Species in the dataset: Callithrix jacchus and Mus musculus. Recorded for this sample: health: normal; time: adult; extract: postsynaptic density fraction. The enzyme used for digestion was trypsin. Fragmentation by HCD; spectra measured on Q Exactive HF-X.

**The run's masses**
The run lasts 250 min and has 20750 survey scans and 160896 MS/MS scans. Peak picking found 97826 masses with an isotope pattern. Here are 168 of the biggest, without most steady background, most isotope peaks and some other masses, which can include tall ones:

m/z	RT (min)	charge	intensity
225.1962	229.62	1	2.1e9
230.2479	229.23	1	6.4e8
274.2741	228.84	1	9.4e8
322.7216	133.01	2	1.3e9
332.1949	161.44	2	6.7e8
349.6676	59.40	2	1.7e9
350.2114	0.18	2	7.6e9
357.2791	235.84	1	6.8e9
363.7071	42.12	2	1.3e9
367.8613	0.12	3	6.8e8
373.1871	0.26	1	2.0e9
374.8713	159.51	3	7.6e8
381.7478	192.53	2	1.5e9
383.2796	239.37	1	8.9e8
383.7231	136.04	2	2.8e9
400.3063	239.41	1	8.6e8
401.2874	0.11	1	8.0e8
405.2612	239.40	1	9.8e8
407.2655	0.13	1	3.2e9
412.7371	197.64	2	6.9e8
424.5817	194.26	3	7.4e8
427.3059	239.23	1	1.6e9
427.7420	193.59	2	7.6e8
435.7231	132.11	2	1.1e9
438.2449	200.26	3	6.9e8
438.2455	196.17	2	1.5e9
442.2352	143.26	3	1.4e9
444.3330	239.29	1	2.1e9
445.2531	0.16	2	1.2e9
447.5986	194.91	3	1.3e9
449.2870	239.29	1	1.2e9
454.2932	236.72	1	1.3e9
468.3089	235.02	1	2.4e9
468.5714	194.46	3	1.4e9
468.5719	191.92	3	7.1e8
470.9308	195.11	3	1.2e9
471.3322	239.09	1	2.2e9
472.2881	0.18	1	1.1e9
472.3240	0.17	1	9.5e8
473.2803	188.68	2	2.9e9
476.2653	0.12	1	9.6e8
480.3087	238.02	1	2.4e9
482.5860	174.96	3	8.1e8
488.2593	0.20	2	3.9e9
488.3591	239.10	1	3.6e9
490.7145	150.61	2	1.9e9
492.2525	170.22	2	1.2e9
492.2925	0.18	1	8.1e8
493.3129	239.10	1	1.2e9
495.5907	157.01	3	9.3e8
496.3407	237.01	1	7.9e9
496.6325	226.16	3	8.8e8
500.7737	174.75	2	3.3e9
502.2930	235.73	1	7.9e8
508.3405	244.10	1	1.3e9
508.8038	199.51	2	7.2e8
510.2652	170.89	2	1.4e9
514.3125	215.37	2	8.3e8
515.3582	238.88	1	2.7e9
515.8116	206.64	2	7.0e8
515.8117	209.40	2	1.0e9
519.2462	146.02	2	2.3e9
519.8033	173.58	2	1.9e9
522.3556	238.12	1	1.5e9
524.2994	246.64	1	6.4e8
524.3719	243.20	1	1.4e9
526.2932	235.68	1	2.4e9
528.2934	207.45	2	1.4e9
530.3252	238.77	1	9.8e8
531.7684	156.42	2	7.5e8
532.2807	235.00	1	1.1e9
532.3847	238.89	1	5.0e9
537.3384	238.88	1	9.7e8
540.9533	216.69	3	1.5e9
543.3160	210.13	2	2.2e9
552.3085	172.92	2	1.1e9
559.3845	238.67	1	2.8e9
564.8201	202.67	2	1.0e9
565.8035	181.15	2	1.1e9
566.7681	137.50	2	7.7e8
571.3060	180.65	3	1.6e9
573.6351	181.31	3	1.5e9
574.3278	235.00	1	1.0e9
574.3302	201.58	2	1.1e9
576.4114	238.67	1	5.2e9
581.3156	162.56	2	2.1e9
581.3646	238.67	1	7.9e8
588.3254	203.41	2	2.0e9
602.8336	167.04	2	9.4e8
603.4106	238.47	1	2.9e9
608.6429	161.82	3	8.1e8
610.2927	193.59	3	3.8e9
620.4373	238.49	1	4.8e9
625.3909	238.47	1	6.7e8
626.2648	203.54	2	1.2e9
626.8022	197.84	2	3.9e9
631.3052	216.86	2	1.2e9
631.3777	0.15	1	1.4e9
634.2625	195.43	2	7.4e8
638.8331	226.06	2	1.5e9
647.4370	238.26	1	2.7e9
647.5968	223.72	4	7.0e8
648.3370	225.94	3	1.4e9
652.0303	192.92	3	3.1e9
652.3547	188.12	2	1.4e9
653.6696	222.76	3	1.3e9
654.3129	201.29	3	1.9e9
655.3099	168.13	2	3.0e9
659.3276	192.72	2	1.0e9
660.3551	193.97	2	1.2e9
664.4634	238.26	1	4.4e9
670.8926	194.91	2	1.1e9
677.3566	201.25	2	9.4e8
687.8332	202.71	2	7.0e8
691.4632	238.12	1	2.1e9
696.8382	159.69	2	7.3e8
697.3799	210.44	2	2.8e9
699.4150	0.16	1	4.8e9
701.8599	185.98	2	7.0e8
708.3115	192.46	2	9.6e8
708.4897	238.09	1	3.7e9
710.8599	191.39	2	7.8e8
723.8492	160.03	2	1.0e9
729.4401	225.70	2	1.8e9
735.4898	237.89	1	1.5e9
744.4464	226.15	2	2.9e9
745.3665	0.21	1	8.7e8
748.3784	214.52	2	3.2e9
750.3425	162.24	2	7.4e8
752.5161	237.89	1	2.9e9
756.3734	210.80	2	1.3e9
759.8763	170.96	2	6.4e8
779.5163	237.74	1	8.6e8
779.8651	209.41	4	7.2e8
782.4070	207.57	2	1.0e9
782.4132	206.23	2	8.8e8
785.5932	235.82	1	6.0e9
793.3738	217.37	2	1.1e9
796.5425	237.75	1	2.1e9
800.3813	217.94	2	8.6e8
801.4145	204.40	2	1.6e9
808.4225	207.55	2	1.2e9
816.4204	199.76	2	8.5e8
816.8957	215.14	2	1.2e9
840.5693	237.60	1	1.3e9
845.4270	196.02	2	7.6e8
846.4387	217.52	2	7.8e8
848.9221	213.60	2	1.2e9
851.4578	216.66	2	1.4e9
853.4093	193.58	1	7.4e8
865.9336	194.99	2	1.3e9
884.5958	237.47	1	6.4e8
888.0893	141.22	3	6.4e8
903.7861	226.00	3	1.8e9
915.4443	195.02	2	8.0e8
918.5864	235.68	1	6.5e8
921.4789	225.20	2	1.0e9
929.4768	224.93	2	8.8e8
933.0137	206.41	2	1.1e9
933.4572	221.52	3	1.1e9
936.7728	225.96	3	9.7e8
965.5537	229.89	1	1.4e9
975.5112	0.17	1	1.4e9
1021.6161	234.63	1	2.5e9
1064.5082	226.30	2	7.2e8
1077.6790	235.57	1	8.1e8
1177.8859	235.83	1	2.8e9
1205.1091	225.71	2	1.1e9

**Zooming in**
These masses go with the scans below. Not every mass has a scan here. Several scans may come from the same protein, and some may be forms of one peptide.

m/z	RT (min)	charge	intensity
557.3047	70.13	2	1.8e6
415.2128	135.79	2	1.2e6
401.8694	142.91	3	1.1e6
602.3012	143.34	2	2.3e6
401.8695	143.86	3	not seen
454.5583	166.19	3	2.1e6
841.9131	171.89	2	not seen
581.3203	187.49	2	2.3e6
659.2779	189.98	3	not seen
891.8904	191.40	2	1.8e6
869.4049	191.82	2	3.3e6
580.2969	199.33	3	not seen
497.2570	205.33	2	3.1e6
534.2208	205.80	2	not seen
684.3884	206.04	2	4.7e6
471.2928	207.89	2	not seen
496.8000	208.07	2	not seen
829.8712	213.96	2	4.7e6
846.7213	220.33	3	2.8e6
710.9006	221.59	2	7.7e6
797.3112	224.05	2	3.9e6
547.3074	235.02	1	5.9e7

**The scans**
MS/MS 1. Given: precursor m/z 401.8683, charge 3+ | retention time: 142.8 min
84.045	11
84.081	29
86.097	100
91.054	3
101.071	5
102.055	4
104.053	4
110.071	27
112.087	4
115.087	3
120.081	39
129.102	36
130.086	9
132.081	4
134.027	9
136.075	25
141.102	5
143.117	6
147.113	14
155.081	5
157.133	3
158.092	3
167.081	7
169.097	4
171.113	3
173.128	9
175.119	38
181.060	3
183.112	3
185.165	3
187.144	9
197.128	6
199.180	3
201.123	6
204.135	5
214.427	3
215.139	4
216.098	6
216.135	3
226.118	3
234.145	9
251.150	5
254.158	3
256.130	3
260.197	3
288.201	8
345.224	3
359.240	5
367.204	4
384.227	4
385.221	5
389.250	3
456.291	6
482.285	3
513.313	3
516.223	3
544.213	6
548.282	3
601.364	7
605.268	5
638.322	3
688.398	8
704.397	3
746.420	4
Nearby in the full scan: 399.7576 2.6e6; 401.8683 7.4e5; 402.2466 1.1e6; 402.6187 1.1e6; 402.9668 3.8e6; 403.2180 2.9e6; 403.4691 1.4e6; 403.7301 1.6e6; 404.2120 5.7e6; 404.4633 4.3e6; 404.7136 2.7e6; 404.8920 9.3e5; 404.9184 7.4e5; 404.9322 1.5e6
Fragment ions: 86.097 immonium L/I; 120.081 immonium F; 175.119 y1; 84.045 immonium E-H2O; 288.201 y2; 544.213 b4; 456.291 y4; 359.240 y3; 102.055 immonium E; 112.087 immonium R-NH3; 158.092 y1-NH3; 513.313 y5; 226.118 GPA internal; 254.158 b2; 516.223 a4
Top candidate: RPEC(+58.01)FGPALR
Match confidence: 99%
Protein: Ryanodine receptor 2 (RYR2, F7FIY3) (or a close relative)

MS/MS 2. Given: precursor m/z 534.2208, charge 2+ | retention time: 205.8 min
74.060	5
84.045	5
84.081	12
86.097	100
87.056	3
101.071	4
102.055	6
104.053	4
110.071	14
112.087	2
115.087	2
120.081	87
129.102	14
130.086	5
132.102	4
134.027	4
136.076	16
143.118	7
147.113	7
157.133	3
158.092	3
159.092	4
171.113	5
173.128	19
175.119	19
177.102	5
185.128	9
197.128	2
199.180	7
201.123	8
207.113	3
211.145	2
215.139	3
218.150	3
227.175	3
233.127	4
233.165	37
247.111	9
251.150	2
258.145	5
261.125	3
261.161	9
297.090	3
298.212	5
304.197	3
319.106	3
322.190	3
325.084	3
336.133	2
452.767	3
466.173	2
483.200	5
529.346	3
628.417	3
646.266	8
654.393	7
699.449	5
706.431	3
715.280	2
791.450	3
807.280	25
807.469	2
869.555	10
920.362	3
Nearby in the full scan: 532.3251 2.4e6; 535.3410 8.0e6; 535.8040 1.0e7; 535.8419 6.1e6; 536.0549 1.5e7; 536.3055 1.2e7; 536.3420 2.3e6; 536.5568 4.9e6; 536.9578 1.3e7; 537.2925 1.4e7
Fragment ions: 86.097 immonium L/I; 120.081 immonium F; 233.165 a2; 807.280 y5; 175.119 y1; 136.076 immonium Y; 261.161 b2; 646.266 y4; 483.200 y3; 920.362 y6; 325.084 C(+58.01)Y internal; 158.092 y1-NH3; 319.106 y2-NH3; 297.090 C(+58.01)Y-CO internal; 112.087 immonium R-NH3; 336.133 y2; 466.173 y3-NH3
Top candidate: FLC(+58.01)YFC(+58.01)R
Match confidence: 99%
Protein: Ryanodine receptor 2 (RYR2, F7FIY3) (or a close relative)

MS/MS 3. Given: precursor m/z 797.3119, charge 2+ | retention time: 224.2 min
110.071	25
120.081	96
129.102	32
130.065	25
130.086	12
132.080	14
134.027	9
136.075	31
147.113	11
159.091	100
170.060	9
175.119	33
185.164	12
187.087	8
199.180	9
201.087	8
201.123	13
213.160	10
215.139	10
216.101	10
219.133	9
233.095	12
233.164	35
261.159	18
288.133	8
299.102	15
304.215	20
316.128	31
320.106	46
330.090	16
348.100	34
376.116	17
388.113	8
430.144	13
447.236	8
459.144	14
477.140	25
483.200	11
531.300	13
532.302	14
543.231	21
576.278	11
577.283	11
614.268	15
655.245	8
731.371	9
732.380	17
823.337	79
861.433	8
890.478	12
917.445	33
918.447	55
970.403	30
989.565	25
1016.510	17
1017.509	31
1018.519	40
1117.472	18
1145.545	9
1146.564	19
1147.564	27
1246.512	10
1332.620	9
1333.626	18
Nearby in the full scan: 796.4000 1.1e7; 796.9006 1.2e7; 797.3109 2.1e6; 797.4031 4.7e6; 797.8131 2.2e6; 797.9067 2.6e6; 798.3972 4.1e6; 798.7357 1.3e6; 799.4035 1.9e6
Fragment ions: 159.091 immonium W; 120.081 immonium F; 823.337 y7; 320.106 a2; 348.100 b2; 175.119 y1; 970.403 y8; 477.140 b3; 1117.472 y9; 330.090 b2-H2O; 483.200 y3; 1246.512 y10; 134.027 a1; 655.245 y5
Top candidate: C(+58.01)WEFFPAGDC(+58.01)FR
Match confidence: 99%
Protein: Ryanodine receptor 2 (RYR2, F7FIY3)
Likely also present: FLWEVGEAEAWVR, 2+, precursor 796.40. Ions: 261.159 b2; 447.236 b3; 531.300 y4; 576.278 b4; 917.445 y8; 1016.510 y9; 1145.545 y10

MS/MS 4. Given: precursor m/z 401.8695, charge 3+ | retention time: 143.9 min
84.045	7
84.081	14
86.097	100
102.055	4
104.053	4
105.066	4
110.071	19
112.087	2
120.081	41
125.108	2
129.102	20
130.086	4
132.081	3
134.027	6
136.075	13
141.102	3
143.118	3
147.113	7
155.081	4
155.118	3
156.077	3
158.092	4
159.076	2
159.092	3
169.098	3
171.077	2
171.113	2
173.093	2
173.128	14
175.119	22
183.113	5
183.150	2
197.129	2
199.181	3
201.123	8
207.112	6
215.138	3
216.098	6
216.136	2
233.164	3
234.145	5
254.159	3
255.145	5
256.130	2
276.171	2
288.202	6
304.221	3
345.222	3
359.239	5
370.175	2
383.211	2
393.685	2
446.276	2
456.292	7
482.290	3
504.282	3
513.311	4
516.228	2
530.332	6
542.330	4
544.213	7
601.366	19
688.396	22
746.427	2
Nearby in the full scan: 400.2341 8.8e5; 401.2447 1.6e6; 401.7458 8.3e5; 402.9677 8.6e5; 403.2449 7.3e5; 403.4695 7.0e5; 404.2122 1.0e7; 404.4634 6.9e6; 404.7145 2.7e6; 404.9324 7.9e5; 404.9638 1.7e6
Same precursor as scan 1. Recurring here: scan 1's b2, b4, y1, y2, y3, y4 and y5.
Fragment ions: 86.097 immonium L/I; 120.081 immonium F; 175.119 y1; 544.213 b4; 456.292 y4; 84.045 immonium E-H2O; 288.202 y2; 359.239 y3; 158.092 y1-NH3; 513.311 y5; 155.081 GP internal; 102.055 immonium E; 254.159 b2; 169.098 PA internal; 141.102 PA-CO internal; 112.087 immonium R-NH3
Top candidate: RPEC(+58.01)FGPALR
Match confidence: 99%
Protein: Ryanodine receptor 2 (RYR2, F7FIY3) (or a close relative)

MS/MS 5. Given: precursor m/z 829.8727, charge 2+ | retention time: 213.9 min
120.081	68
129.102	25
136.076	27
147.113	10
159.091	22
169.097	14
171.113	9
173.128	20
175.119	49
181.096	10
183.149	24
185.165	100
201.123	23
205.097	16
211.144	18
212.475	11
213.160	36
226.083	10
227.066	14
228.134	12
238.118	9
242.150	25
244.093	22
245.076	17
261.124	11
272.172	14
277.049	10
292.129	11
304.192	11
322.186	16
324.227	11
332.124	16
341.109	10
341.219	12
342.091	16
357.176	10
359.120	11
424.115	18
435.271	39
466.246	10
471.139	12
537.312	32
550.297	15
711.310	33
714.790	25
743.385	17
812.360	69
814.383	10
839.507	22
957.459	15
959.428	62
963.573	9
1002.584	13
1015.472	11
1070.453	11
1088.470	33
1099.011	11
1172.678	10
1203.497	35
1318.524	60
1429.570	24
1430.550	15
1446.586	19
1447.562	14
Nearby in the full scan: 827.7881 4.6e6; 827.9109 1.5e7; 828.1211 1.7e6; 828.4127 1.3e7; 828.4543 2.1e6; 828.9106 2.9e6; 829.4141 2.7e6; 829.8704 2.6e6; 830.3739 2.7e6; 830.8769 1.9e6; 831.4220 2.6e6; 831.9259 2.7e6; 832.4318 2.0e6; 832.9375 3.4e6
Fragment ions: 185.165 a2; 812.360 y6; 120.081 immonium F; 959.428 y7; 1318.524 y10; 175.119 y1; 435.271 y3; 213.160 b2; 1203.497 y9; 711.310 y5; 1088.470 y8; 242.150 LQ internal; 714.790 y11-H2O++; 244.093 QD internal; 1446.586 y11; 245.076 DE internal; 322.186 y2; 550.297 y4; 227.066 DE-H2O internal; 341.219 b3; 1070.453 y8-H2O; 359.120 QDD internal; 357.176 LQD internal; 277.049 C(+58.01)D internal
Top candidate: VLQDDEFTC(+58.01)DLFR
Match confidence: 99%
Protein: Ryanodine receptor 2 (RYR2, F7FIY3)

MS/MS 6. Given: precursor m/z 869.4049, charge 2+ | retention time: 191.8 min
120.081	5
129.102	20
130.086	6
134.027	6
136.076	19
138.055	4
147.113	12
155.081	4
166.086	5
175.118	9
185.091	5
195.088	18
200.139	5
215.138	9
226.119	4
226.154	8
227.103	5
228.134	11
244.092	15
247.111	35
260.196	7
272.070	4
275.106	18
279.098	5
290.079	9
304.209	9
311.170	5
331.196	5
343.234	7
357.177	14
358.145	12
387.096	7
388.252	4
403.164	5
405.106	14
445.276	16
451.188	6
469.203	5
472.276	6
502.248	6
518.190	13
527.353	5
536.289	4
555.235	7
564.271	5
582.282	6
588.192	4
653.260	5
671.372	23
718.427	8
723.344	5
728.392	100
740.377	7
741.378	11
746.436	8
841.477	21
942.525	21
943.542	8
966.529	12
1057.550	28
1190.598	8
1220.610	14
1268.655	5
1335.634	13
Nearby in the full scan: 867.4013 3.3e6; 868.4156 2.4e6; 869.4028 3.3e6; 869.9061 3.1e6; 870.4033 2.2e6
Fragment ions: 728.392 y8; 247.111 a2; 1057.550 y11; 671.372 y7; 942.525 y10; 841.477 y9; 129.102 y1-H2O; 136.076 immonium Y; 275.106 b2; 445.276 y5; 244.092 QD internal; 1220.610 y12; 405.106 C(+58.01)QD internal; 1335.634 y13; 518.190 b4; 147.113 y1; 215.138 TI internal; 290.079 C(+58.01)Q internal; 260.196 y2; 130.086 y1-NH3; 227.103 PE internal; 403.164 b3; 723.344 y14-H2O++; 279.098 DY internal; 155.081 GP internal; 388.252 y4
Top candidate: LC(+58.01)QDYDTIGPEGGALK
Match confidence: 99%
Protein: Ankyrin-1 (ANK1, F6Y871)

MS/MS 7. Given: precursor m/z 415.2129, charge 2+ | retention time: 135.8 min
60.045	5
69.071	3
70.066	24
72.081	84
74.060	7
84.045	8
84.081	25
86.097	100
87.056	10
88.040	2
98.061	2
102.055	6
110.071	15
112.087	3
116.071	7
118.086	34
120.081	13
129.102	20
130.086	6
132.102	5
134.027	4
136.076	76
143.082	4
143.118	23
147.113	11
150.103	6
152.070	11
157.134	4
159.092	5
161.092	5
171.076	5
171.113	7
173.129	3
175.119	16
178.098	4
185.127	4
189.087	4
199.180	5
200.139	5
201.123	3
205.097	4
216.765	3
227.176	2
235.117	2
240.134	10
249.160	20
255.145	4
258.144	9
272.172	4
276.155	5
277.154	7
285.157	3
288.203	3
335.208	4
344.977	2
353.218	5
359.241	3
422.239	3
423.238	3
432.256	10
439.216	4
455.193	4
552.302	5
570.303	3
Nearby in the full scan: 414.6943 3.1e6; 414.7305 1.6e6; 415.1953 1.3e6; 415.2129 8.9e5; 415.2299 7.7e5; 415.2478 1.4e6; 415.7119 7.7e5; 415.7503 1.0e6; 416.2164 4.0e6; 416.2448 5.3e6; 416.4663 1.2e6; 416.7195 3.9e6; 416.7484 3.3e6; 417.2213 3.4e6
Fragment ions: 175.119 y1; 120.081 immonium F; 74.060 immonium T; 171.076 b2-H2O; 552.302 y4-H2O; 161.092 a2; 60.045 a1; 189.087 b2; 570.303 y4; 112.087 immonium R-NH3; 423.238 y3
Top candidate: STAFTFR
Match confidence: 90%
Protein: Ryanodine receptor 2 (RYR2, F7FIY3)

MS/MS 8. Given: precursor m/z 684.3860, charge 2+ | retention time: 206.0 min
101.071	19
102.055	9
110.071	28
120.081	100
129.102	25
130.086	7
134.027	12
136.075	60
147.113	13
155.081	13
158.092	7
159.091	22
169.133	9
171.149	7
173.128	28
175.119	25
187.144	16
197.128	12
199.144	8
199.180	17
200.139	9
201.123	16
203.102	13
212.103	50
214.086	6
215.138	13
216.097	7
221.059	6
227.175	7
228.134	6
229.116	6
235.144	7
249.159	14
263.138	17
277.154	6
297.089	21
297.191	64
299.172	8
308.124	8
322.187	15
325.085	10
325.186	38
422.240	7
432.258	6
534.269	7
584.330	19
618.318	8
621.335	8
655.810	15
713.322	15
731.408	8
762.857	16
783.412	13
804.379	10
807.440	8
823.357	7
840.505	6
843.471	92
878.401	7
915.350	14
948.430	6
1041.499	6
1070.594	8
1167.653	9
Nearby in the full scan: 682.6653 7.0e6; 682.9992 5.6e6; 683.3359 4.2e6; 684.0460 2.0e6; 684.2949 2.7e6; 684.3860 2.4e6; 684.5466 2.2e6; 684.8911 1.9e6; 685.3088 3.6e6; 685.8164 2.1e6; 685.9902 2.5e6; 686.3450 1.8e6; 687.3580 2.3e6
Fragment ions: 120.081 immonium F; 843.471 y9; 212.103 PGG internal; 325.186 PGGL internal; 173.128 a2; 129.102 y1-H2O; 584.330 y13++; 201.123 b2; 147.113 y1; 1167.653 y13; 1070.594 y12; 807.440 b10; 299.172 GAGL internal; 422.240 y9++; 130.086 y1-NH3; 228.134 GGL internal
Top candidate: TVPGGLPGAGLFGPK
Match confidence: 90%
Protein: Ryanodine receptor 2 (RYR2, F7FIY3)

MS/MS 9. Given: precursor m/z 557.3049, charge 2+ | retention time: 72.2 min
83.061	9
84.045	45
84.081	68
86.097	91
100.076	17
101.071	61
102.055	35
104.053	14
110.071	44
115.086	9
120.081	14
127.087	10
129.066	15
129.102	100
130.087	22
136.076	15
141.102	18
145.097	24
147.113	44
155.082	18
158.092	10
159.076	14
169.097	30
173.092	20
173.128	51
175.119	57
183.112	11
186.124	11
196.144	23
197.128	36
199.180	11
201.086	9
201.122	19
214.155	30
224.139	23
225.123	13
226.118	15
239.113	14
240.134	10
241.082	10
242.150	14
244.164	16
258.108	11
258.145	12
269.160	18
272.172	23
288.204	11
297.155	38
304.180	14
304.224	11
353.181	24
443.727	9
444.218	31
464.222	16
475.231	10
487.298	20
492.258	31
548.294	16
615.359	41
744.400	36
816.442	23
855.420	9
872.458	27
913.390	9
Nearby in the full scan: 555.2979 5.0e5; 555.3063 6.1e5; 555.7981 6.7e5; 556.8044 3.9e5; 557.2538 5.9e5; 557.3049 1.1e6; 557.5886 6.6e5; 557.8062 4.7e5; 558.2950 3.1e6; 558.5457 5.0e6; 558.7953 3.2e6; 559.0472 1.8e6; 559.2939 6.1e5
Fragment ions: 86.097 immonium L/I; 101.071 a1; 175.119 y1; 84.045 immonium E-H2O; 615.359 y6; 744.400 y7; 102.055 immonium E; 214.155 a2; 872.458 y8; 353.181 b3-NH3; 224.139 b2-H2O; 487.298 y4; 548.294 precursor-H2O++; 242.150 b2; 225.123 b2-NH3; 288.204 y2; 258.108 EGA internal; 158.092 y1-NH3
Top candidate: QLQEGAAQLR
Match confidence: 99%
Protein: Spectrin beta chain (Sptbn4, Q8VIE5, Mus musculus)

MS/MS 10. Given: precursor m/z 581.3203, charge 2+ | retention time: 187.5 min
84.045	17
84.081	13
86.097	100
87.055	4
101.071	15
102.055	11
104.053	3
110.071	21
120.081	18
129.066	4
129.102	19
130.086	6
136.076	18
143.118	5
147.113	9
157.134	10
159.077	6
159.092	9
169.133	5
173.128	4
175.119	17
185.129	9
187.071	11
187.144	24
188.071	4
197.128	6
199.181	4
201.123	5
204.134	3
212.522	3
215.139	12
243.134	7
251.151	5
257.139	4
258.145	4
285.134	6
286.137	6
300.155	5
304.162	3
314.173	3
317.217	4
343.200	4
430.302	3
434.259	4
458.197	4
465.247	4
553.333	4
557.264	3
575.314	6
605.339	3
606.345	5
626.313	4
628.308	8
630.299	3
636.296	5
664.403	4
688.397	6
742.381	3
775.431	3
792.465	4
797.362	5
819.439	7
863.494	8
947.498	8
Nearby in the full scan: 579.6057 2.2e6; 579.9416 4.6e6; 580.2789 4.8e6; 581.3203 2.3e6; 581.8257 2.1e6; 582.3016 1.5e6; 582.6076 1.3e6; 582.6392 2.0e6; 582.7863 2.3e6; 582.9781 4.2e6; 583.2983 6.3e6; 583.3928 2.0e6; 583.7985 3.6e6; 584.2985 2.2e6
Fragment ions: 86.097 immonium L/I; 187.144 a2; 175.119 y1; 84.045 immonium E-H2O; 101.071 immonium Q; 215.139 b2; 102.055 immonium E; 947.498 y8; 819.439 y7; 197.128 b2-H2O; 575.314 y5; 688.397 y6; 300.155 EAV internal; 343.200 b3; 465.247 y8-H2O++; 104.053 immonium M
Top candidate: TIQMLTEAVR
Match confidence: 99%
Protein: Ryanodine receptor 2 (RYR2, F7FIY3)

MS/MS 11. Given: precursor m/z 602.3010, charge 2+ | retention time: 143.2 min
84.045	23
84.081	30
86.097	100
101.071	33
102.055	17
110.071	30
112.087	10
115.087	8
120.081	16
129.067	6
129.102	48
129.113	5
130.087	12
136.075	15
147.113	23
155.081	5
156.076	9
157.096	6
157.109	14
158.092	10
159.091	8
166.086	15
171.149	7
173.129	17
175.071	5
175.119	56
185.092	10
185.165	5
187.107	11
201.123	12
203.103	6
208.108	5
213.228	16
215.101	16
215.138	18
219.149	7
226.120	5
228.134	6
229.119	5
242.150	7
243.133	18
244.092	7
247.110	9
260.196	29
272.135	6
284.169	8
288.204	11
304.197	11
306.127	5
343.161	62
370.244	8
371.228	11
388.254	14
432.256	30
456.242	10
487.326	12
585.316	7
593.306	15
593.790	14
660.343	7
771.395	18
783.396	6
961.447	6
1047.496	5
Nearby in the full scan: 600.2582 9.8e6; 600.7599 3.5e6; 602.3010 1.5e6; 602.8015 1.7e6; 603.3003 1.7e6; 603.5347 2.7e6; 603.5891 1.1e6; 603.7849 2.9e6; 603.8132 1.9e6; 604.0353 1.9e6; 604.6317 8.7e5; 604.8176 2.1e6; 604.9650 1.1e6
Fragment ions: 86.097 immonium L/I; 175.119 y1; 84.045 immonium E-H2O; 102.055 immonium E; 120.081 immonium F; 593.306 precursor-H2O++; 593.790 precursor-NH3++; 157.109 y1-H2O; 288.204 y2; 158.092 y1-NH3; 112.087 immonium R-NH3; 1047.496 y9; 129.113 a1; 226.120 GPA internal
Top candidate: RPEC(+58.01)FGPALR
Match confidence: 90%
Protein: Ryanodine receptor 2 (RYR2, F7FIY3) (or a close relative)

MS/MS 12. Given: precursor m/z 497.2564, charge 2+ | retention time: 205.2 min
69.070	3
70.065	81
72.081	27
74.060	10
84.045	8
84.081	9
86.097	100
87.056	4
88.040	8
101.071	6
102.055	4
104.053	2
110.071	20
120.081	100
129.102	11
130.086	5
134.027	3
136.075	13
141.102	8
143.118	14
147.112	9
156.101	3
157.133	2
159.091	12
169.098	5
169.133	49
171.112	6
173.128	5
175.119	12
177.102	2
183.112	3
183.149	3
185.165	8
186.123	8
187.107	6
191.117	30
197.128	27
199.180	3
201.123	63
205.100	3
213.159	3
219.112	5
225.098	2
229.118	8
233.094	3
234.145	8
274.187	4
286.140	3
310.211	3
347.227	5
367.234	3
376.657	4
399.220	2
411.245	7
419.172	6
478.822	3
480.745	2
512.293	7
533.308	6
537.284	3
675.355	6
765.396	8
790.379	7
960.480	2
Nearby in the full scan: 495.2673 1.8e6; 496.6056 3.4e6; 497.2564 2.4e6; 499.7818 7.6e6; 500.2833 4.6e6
Fragment ions: 86.097 immonium L/I; 201.123 a2; 159.091 immonium W; 129.102 y1-H2O; 74.060 immonium T; 84.081 immonium K-NH3; 147.112 y1; 229.118 b2; 234.145 y2; 765.396 y6; 88.040 a1; 419.172 TMW internal; 533.308 y4; 130.086 y1-NH3; 347.227 y3; 104.053 immonium M
Top candidate: DITMWLSK
Match confidence: 99%
Protein: Ryanodine receptor 2 (RYR2, F7FIY3)

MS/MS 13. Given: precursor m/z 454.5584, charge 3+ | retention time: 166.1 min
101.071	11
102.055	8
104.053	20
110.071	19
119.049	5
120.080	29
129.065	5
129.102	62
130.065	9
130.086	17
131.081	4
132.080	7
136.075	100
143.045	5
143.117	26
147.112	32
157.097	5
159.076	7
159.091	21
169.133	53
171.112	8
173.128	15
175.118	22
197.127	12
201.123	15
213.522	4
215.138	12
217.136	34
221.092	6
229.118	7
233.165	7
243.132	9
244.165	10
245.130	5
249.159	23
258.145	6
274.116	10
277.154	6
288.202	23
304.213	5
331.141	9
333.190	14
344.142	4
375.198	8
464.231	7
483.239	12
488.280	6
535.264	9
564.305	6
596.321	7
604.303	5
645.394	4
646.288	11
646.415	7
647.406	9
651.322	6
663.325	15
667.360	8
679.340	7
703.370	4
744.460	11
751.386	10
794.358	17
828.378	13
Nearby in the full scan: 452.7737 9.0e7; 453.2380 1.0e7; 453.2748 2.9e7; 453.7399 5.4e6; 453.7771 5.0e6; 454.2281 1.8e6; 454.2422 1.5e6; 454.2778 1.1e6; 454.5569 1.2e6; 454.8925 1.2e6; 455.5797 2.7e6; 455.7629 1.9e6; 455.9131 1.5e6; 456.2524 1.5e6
Fragment ions: 136.075 immonium Y; 249.159 a2; 175.118 y1; 110.071 immonium H; 828.378 y7; 483.239 y4; 667.360 y6; 464.231 y8++; 596.321 y5; 258.145 SAV internal; 277.154 b2
Top candidate: LYSAVC(+58.01)ALGNHR
Match confidence: 99%
Protein: Ryanodine receptor 2 (RYR2, F7FIY3)

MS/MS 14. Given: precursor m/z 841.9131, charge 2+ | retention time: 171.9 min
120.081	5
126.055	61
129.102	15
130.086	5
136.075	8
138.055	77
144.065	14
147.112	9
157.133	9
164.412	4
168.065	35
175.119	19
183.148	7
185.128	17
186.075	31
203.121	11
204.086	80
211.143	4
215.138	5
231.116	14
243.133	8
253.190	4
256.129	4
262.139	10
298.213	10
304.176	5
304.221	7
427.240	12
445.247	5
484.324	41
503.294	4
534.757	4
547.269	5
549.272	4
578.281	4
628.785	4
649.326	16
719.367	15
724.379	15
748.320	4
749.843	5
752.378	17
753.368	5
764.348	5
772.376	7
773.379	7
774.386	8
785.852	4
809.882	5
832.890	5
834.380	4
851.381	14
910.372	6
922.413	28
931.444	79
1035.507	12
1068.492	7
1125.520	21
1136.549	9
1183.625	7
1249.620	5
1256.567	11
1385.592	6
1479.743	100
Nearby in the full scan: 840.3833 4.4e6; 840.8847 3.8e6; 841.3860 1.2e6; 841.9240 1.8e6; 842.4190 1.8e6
Fragment ions: 931.444 y8; 1125.520 y10; 175.119 y1; 185.128 b2; 752.378 b7; 719.367 y6; 724.379 a7; 1256.567 y11; 298.213 b3; 157.133 a2; 1068.492 y9; 1385.592 y12; 749.843 y13++; 834.380 y7; 628.785 y11++; 534.757 y9++; 503.294 y4
Top candidate: ALLEMGHPDSEQISR
Match confidence: 99%
Protein: Spectrin beta chain (Sptbn4, Q8VIE5, Mus musculus)

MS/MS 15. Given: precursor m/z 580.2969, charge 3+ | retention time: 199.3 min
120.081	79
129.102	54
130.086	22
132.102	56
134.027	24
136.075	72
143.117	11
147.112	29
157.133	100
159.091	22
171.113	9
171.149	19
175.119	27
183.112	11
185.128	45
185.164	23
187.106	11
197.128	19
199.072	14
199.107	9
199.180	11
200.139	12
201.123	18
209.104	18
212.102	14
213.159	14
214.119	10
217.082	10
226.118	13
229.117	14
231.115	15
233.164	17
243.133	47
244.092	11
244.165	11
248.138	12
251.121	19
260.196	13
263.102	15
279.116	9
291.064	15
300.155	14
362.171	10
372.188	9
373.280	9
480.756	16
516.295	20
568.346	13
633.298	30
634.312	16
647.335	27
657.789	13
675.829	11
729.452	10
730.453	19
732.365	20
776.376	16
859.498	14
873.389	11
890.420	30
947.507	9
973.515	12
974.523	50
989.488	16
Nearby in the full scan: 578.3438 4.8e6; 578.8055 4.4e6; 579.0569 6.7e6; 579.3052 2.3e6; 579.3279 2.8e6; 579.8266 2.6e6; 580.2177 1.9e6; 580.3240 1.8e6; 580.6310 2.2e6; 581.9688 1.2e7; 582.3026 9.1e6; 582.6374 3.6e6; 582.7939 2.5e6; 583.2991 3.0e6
Fragment ions: 120.081 immonium F; 129.102 y1-H2O; 633.298 b5-H2O; 890.420 y8; 147.112 y1; 647.335 y6; 130.086 y1-NH3; 732.365 b13++; 776.376 y7; 989.488 y9; 248.138 a2; 675.829 y12++; 244.092 EGG internal; 873.389 y8-NH3; 362.171 FDV internal; 372.188 b3-NH3
Top candidate: QFIFDVVNEGGEKEK
Match confidence: 90%
Protein: Ryanodine receptor 2 (RYR2, F7FIY3)
Likely also present: ALDEGDIALLK, 2+, precursor 579.33. Ions: 185.128 b2; 260.196 y2; 300.155 b3; 373.280 y3; 729.452 y7; 973.515 y9

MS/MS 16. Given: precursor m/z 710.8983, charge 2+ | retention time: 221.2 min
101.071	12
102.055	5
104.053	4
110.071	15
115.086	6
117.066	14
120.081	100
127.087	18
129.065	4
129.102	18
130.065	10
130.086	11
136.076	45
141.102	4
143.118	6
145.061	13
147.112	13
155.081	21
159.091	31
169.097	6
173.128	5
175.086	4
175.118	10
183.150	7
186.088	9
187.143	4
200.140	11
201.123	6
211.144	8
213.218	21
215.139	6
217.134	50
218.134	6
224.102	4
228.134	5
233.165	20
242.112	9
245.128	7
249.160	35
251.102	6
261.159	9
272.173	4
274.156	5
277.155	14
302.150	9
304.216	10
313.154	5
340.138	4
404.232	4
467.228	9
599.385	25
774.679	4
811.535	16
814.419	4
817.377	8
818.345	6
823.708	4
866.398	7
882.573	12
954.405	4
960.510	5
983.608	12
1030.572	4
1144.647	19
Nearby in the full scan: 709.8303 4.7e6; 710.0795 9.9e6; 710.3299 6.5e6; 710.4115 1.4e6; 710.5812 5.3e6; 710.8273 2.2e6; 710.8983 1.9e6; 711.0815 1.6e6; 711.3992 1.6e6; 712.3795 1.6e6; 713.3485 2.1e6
Fragment ions: 136.076 immonium Y; 249.160 a2; 599.385 y5; 1144.647 y10; 811.535 y7; 277.155 b2; 983.608 y9; 882.573 y8; 175.118 y1
Top candidate: YLC(+58.01)TAVLPLLTR
Match confidence: 99%
Protein: Ryanodine receptor 2 (RYR2, F7FIY3)

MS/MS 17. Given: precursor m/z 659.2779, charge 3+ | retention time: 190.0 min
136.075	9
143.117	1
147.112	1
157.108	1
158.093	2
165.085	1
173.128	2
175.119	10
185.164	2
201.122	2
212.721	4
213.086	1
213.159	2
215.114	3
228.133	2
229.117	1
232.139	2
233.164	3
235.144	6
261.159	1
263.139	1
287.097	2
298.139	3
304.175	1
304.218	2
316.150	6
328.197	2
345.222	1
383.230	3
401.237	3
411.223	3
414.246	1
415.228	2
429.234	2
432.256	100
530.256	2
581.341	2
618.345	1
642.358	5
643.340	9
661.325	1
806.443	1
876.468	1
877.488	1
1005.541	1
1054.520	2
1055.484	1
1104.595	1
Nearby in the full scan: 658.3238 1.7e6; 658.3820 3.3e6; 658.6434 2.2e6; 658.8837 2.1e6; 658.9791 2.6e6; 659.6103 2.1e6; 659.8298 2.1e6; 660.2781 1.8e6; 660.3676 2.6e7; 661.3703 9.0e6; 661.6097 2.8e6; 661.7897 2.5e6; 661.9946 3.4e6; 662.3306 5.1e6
Fragment ions: 287.097 b3; 147.112 y1
Top candidate: DGNVVEPDMSAGFC(+58.01)PDHK
Match confidence: 45%
Protein: Ryanodine receptor 2 (RYR2, F7FIY3), if the peptide is right

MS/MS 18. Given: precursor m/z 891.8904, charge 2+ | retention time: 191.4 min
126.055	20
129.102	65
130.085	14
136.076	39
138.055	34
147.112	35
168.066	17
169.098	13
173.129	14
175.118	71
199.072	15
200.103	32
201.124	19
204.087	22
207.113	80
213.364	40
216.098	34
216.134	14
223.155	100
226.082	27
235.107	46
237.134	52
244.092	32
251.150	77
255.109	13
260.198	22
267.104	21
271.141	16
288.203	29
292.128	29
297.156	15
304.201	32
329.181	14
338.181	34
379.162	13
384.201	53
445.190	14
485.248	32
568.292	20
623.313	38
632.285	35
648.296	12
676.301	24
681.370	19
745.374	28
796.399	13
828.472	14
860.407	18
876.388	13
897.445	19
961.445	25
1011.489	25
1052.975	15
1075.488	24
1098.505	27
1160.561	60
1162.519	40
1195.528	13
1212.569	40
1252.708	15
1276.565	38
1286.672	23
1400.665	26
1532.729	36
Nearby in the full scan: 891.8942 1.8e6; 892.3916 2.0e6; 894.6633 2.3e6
Fragment ions: 207.113 a2; 175.118 y1; 235.107 b2; 1162.519 y9; 1212.569 y10-CH4SO; 136.076 immonium Y; 1276.565 y10; 632.285 y4; 338.181 y2; 485.248 y3; 292.128 b3; 745.374 y5; 1011.489 y8-CH4SO; 961.445 y7; 1075.488 y8; 568.292 y4-CH4SO; 897.445 y7-CH4SO; 681.370 y5-CH4SO; 860.407 y6; 379.162 b4; 796.399 y6-CH4SO
Top candidate: SFGSQNSNTDIM(+15.99)FYR
Match confidence: 99%
Protein: Ryanodine receptor 2 (RYR2, F7FIY3)

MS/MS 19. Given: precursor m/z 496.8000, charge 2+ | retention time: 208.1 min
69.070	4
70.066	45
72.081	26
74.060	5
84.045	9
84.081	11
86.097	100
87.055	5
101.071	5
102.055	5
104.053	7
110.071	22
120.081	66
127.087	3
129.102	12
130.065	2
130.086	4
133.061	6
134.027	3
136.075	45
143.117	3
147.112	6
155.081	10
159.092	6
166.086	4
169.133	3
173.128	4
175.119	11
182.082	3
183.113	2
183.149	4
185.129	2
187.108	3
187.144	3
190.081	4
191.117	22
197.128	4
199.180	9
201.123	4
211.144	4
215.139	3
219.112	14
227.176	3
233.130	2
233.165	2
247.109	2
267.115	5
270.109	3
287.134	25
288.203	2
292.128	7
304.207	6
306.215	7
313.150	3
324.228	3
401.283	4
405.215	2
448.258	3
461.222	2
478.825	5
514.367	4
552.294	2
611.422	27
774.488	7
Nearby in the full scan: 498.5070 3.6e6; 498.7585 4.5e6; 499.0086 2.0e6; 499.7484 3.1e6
Fragment ions: 86.097 immonium L/I; 120.081 immonium F; 70.066 immonium P; 136.075 immonium Y; 611.422 y5; 191.117 a2; 219.112 b2; 175.119 y1; 199.180 LL-CO internal; 306.215 y5++; 774.488 y6; 514.367 y4; 211.144 PL internal; 401.283 y3; 183.149 PL-CO internal; 227.176 LL internal; 324.228 PLL internal; 288.203 y2; 461.222 b4-H2O
Top candidate: AFYPLLIR
Match confidence: 99%
Protein: Ryanodine receptor 2 (RYR2, F7FIY3)

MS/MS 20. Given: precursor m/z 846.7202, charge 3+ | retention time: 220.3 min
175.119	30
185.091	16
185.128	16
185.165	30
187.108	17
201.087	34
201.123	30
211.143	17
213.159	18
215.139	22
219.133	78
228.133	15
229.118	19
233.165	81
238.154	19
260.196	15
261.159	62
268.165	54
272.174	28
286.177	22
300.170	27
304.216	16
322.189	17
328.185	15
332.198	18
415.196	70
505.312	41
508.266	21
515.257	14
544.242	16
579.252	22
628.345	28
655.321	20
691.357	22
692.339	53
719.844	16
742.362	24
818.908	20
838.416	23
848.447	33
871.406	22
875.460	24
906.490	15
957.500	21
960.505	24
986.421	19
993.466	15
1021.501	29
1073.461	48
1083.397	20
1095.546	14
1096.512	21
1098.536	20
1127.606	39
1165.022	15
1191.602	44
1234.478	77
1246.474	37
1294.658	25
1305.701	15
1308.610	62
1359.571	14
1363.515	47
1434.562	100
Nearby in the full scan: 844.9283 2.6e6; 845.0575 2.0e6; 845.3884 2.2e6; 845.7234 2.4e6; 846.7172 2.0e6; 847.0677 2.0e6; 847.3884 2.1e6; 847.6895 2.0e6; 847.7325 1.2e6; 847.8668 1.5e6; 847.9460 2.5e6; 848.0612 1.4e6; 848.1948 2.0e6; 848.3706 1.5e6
Fragment ions: 201.087 b2; 848.447 y15-NH3++; 691.357 y12-NH3++; 260.196 y2
Top candidate: AEMC(+58.01)C(+58.01)TALNSEHM(+15.99)NTLLGNILK
Match confidence: 45%
Not ruled out: AEM(+15.99)C(+58.01)C(+58.01)TALNSEHMNTLLGNILK (15%)
Protein: Ryanodine receptor 2 (RYR2, F7FIY3), if the peptide is right

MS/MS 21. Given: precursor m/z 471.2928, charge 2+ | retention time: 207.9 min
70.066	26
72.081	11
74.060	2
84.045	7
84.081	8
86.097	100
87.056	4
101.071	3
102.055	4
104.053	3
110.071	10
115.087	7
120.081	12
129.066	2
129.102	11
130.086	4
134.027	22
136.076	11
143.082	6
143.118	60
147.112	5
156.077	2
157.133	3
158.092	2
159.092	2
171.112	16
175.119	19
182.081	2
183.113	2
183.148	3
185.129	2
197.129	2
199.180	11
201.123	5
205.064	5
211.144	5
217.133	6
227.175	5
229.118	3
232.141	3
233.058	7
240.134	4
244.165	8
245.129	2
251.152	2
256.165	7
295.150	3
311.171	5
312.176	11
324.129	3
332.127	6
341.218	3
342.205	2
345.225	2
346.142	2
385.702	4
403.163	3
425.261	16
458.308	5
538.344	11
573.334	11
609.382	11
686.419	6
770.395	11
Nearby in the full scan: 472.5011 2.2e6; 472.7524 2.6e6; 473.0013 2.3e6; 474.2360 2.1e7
Fragment ions: 86.097 immonium L/I; 175.119 y1; 573.334 y5; 256.165 b3; 115.087 a2; 686.419 y6; 143.082 b2; 458.308 y4; 232.141 y2; 342.205 LID internal; 345.225 y3; 158.092 y1-NH3
Top candidate: AALIDLLGR
Match confidence: 95%
Protein: Ryanodine receptor 2 (RYR2, F7FIY3) (or a close relative)

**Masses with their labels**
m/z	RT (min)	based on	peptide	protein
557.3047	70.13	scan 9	QLQEGAAQLR	Sptbn4
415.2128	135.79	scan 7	STAFTFR	RYR2
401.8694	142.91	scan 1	RPEC(+58.01)FGPALR	RYR2 (or a close relative)
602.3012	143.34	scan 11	RPEC(+58.01)FGPALR	RYR2 (or a close relative)
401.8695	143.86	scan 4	RPEC(+58.01)FGPALR	RYR2 (or a close relative)
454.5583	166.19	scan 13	LYSAVC(+58.01)ALGNHR	RYR2
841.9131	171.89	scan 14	ALLEMGHPDSEQISR	Sptbn4
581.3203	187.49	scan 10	TIQMLTEAVR	RYR2
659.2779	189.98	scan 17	DGNVVEPDMSAGFC(+58.01)PDHK (only a guess)	RYR2, if the peptide is right
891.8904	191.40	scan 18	SFGSQNSNTDIM(+15.99)FYR	RYR2
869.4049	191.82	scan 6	LC(+58.01)QDYDTIGPEGGALK	ANK1
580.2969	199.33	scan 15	QFIFDVVNEGGEKEK	RYR2
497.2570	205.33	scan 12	DITMWLSK	RYR2
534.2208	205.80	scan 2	FLC(+58.01)YFC(+58.01)R	RYR2 (or a close relative)
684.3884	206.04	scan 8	TVPGGLPGAGLFGPK	RYR2
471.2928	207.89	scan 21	AALIDLLGR	RYR2 (or a close relative)
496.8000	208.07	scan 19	AFYPLLIR	RYR2
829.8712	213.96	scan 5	VLQDDEFTC(+58.01)DLFR	RYR2
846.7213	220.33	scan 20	AEMC(+58.01)C(+58.01)TALNSEHM(+15.99)NTLLGNILK (only a guess)	RYR2, if the peptide is right
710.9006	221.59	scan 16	YLC(+58.01)TAVLPLLTR	RYR2
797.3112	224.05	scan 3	C(+58.01)WEFFPAGDC(+58.01)FR	RYR2
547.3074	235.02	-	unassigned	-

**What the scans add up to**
- Scans 1, 2, 3, 4, 5, 7, 8, 10, 11, 12, 13, 15, 16, 18, 19 and 21: 14 peptides of Ryanodine receptor 2 (RYR2, F7FIY3). These scans cover residues 326-332, 1246-1253, 1289-1303, 1317-1331, 1660-1671, 1791-1800, 2189-2195, 2317-2326, 2383-2391, 2509-2520, 3358-3365, 3819-3831, 4161-4175 and 4938-4949 of its 4957 residues. 3 of the peptides could also come from a close relative. Scans 17 and 20 may belong here too.
- Scans 9 and 14: 2 peptides of Spectrin beta chain (Sptbn4, Q8VIE5, Mus musculus). These scans cover residues 1682-1696 and 1889-1898 of its 2561 residues.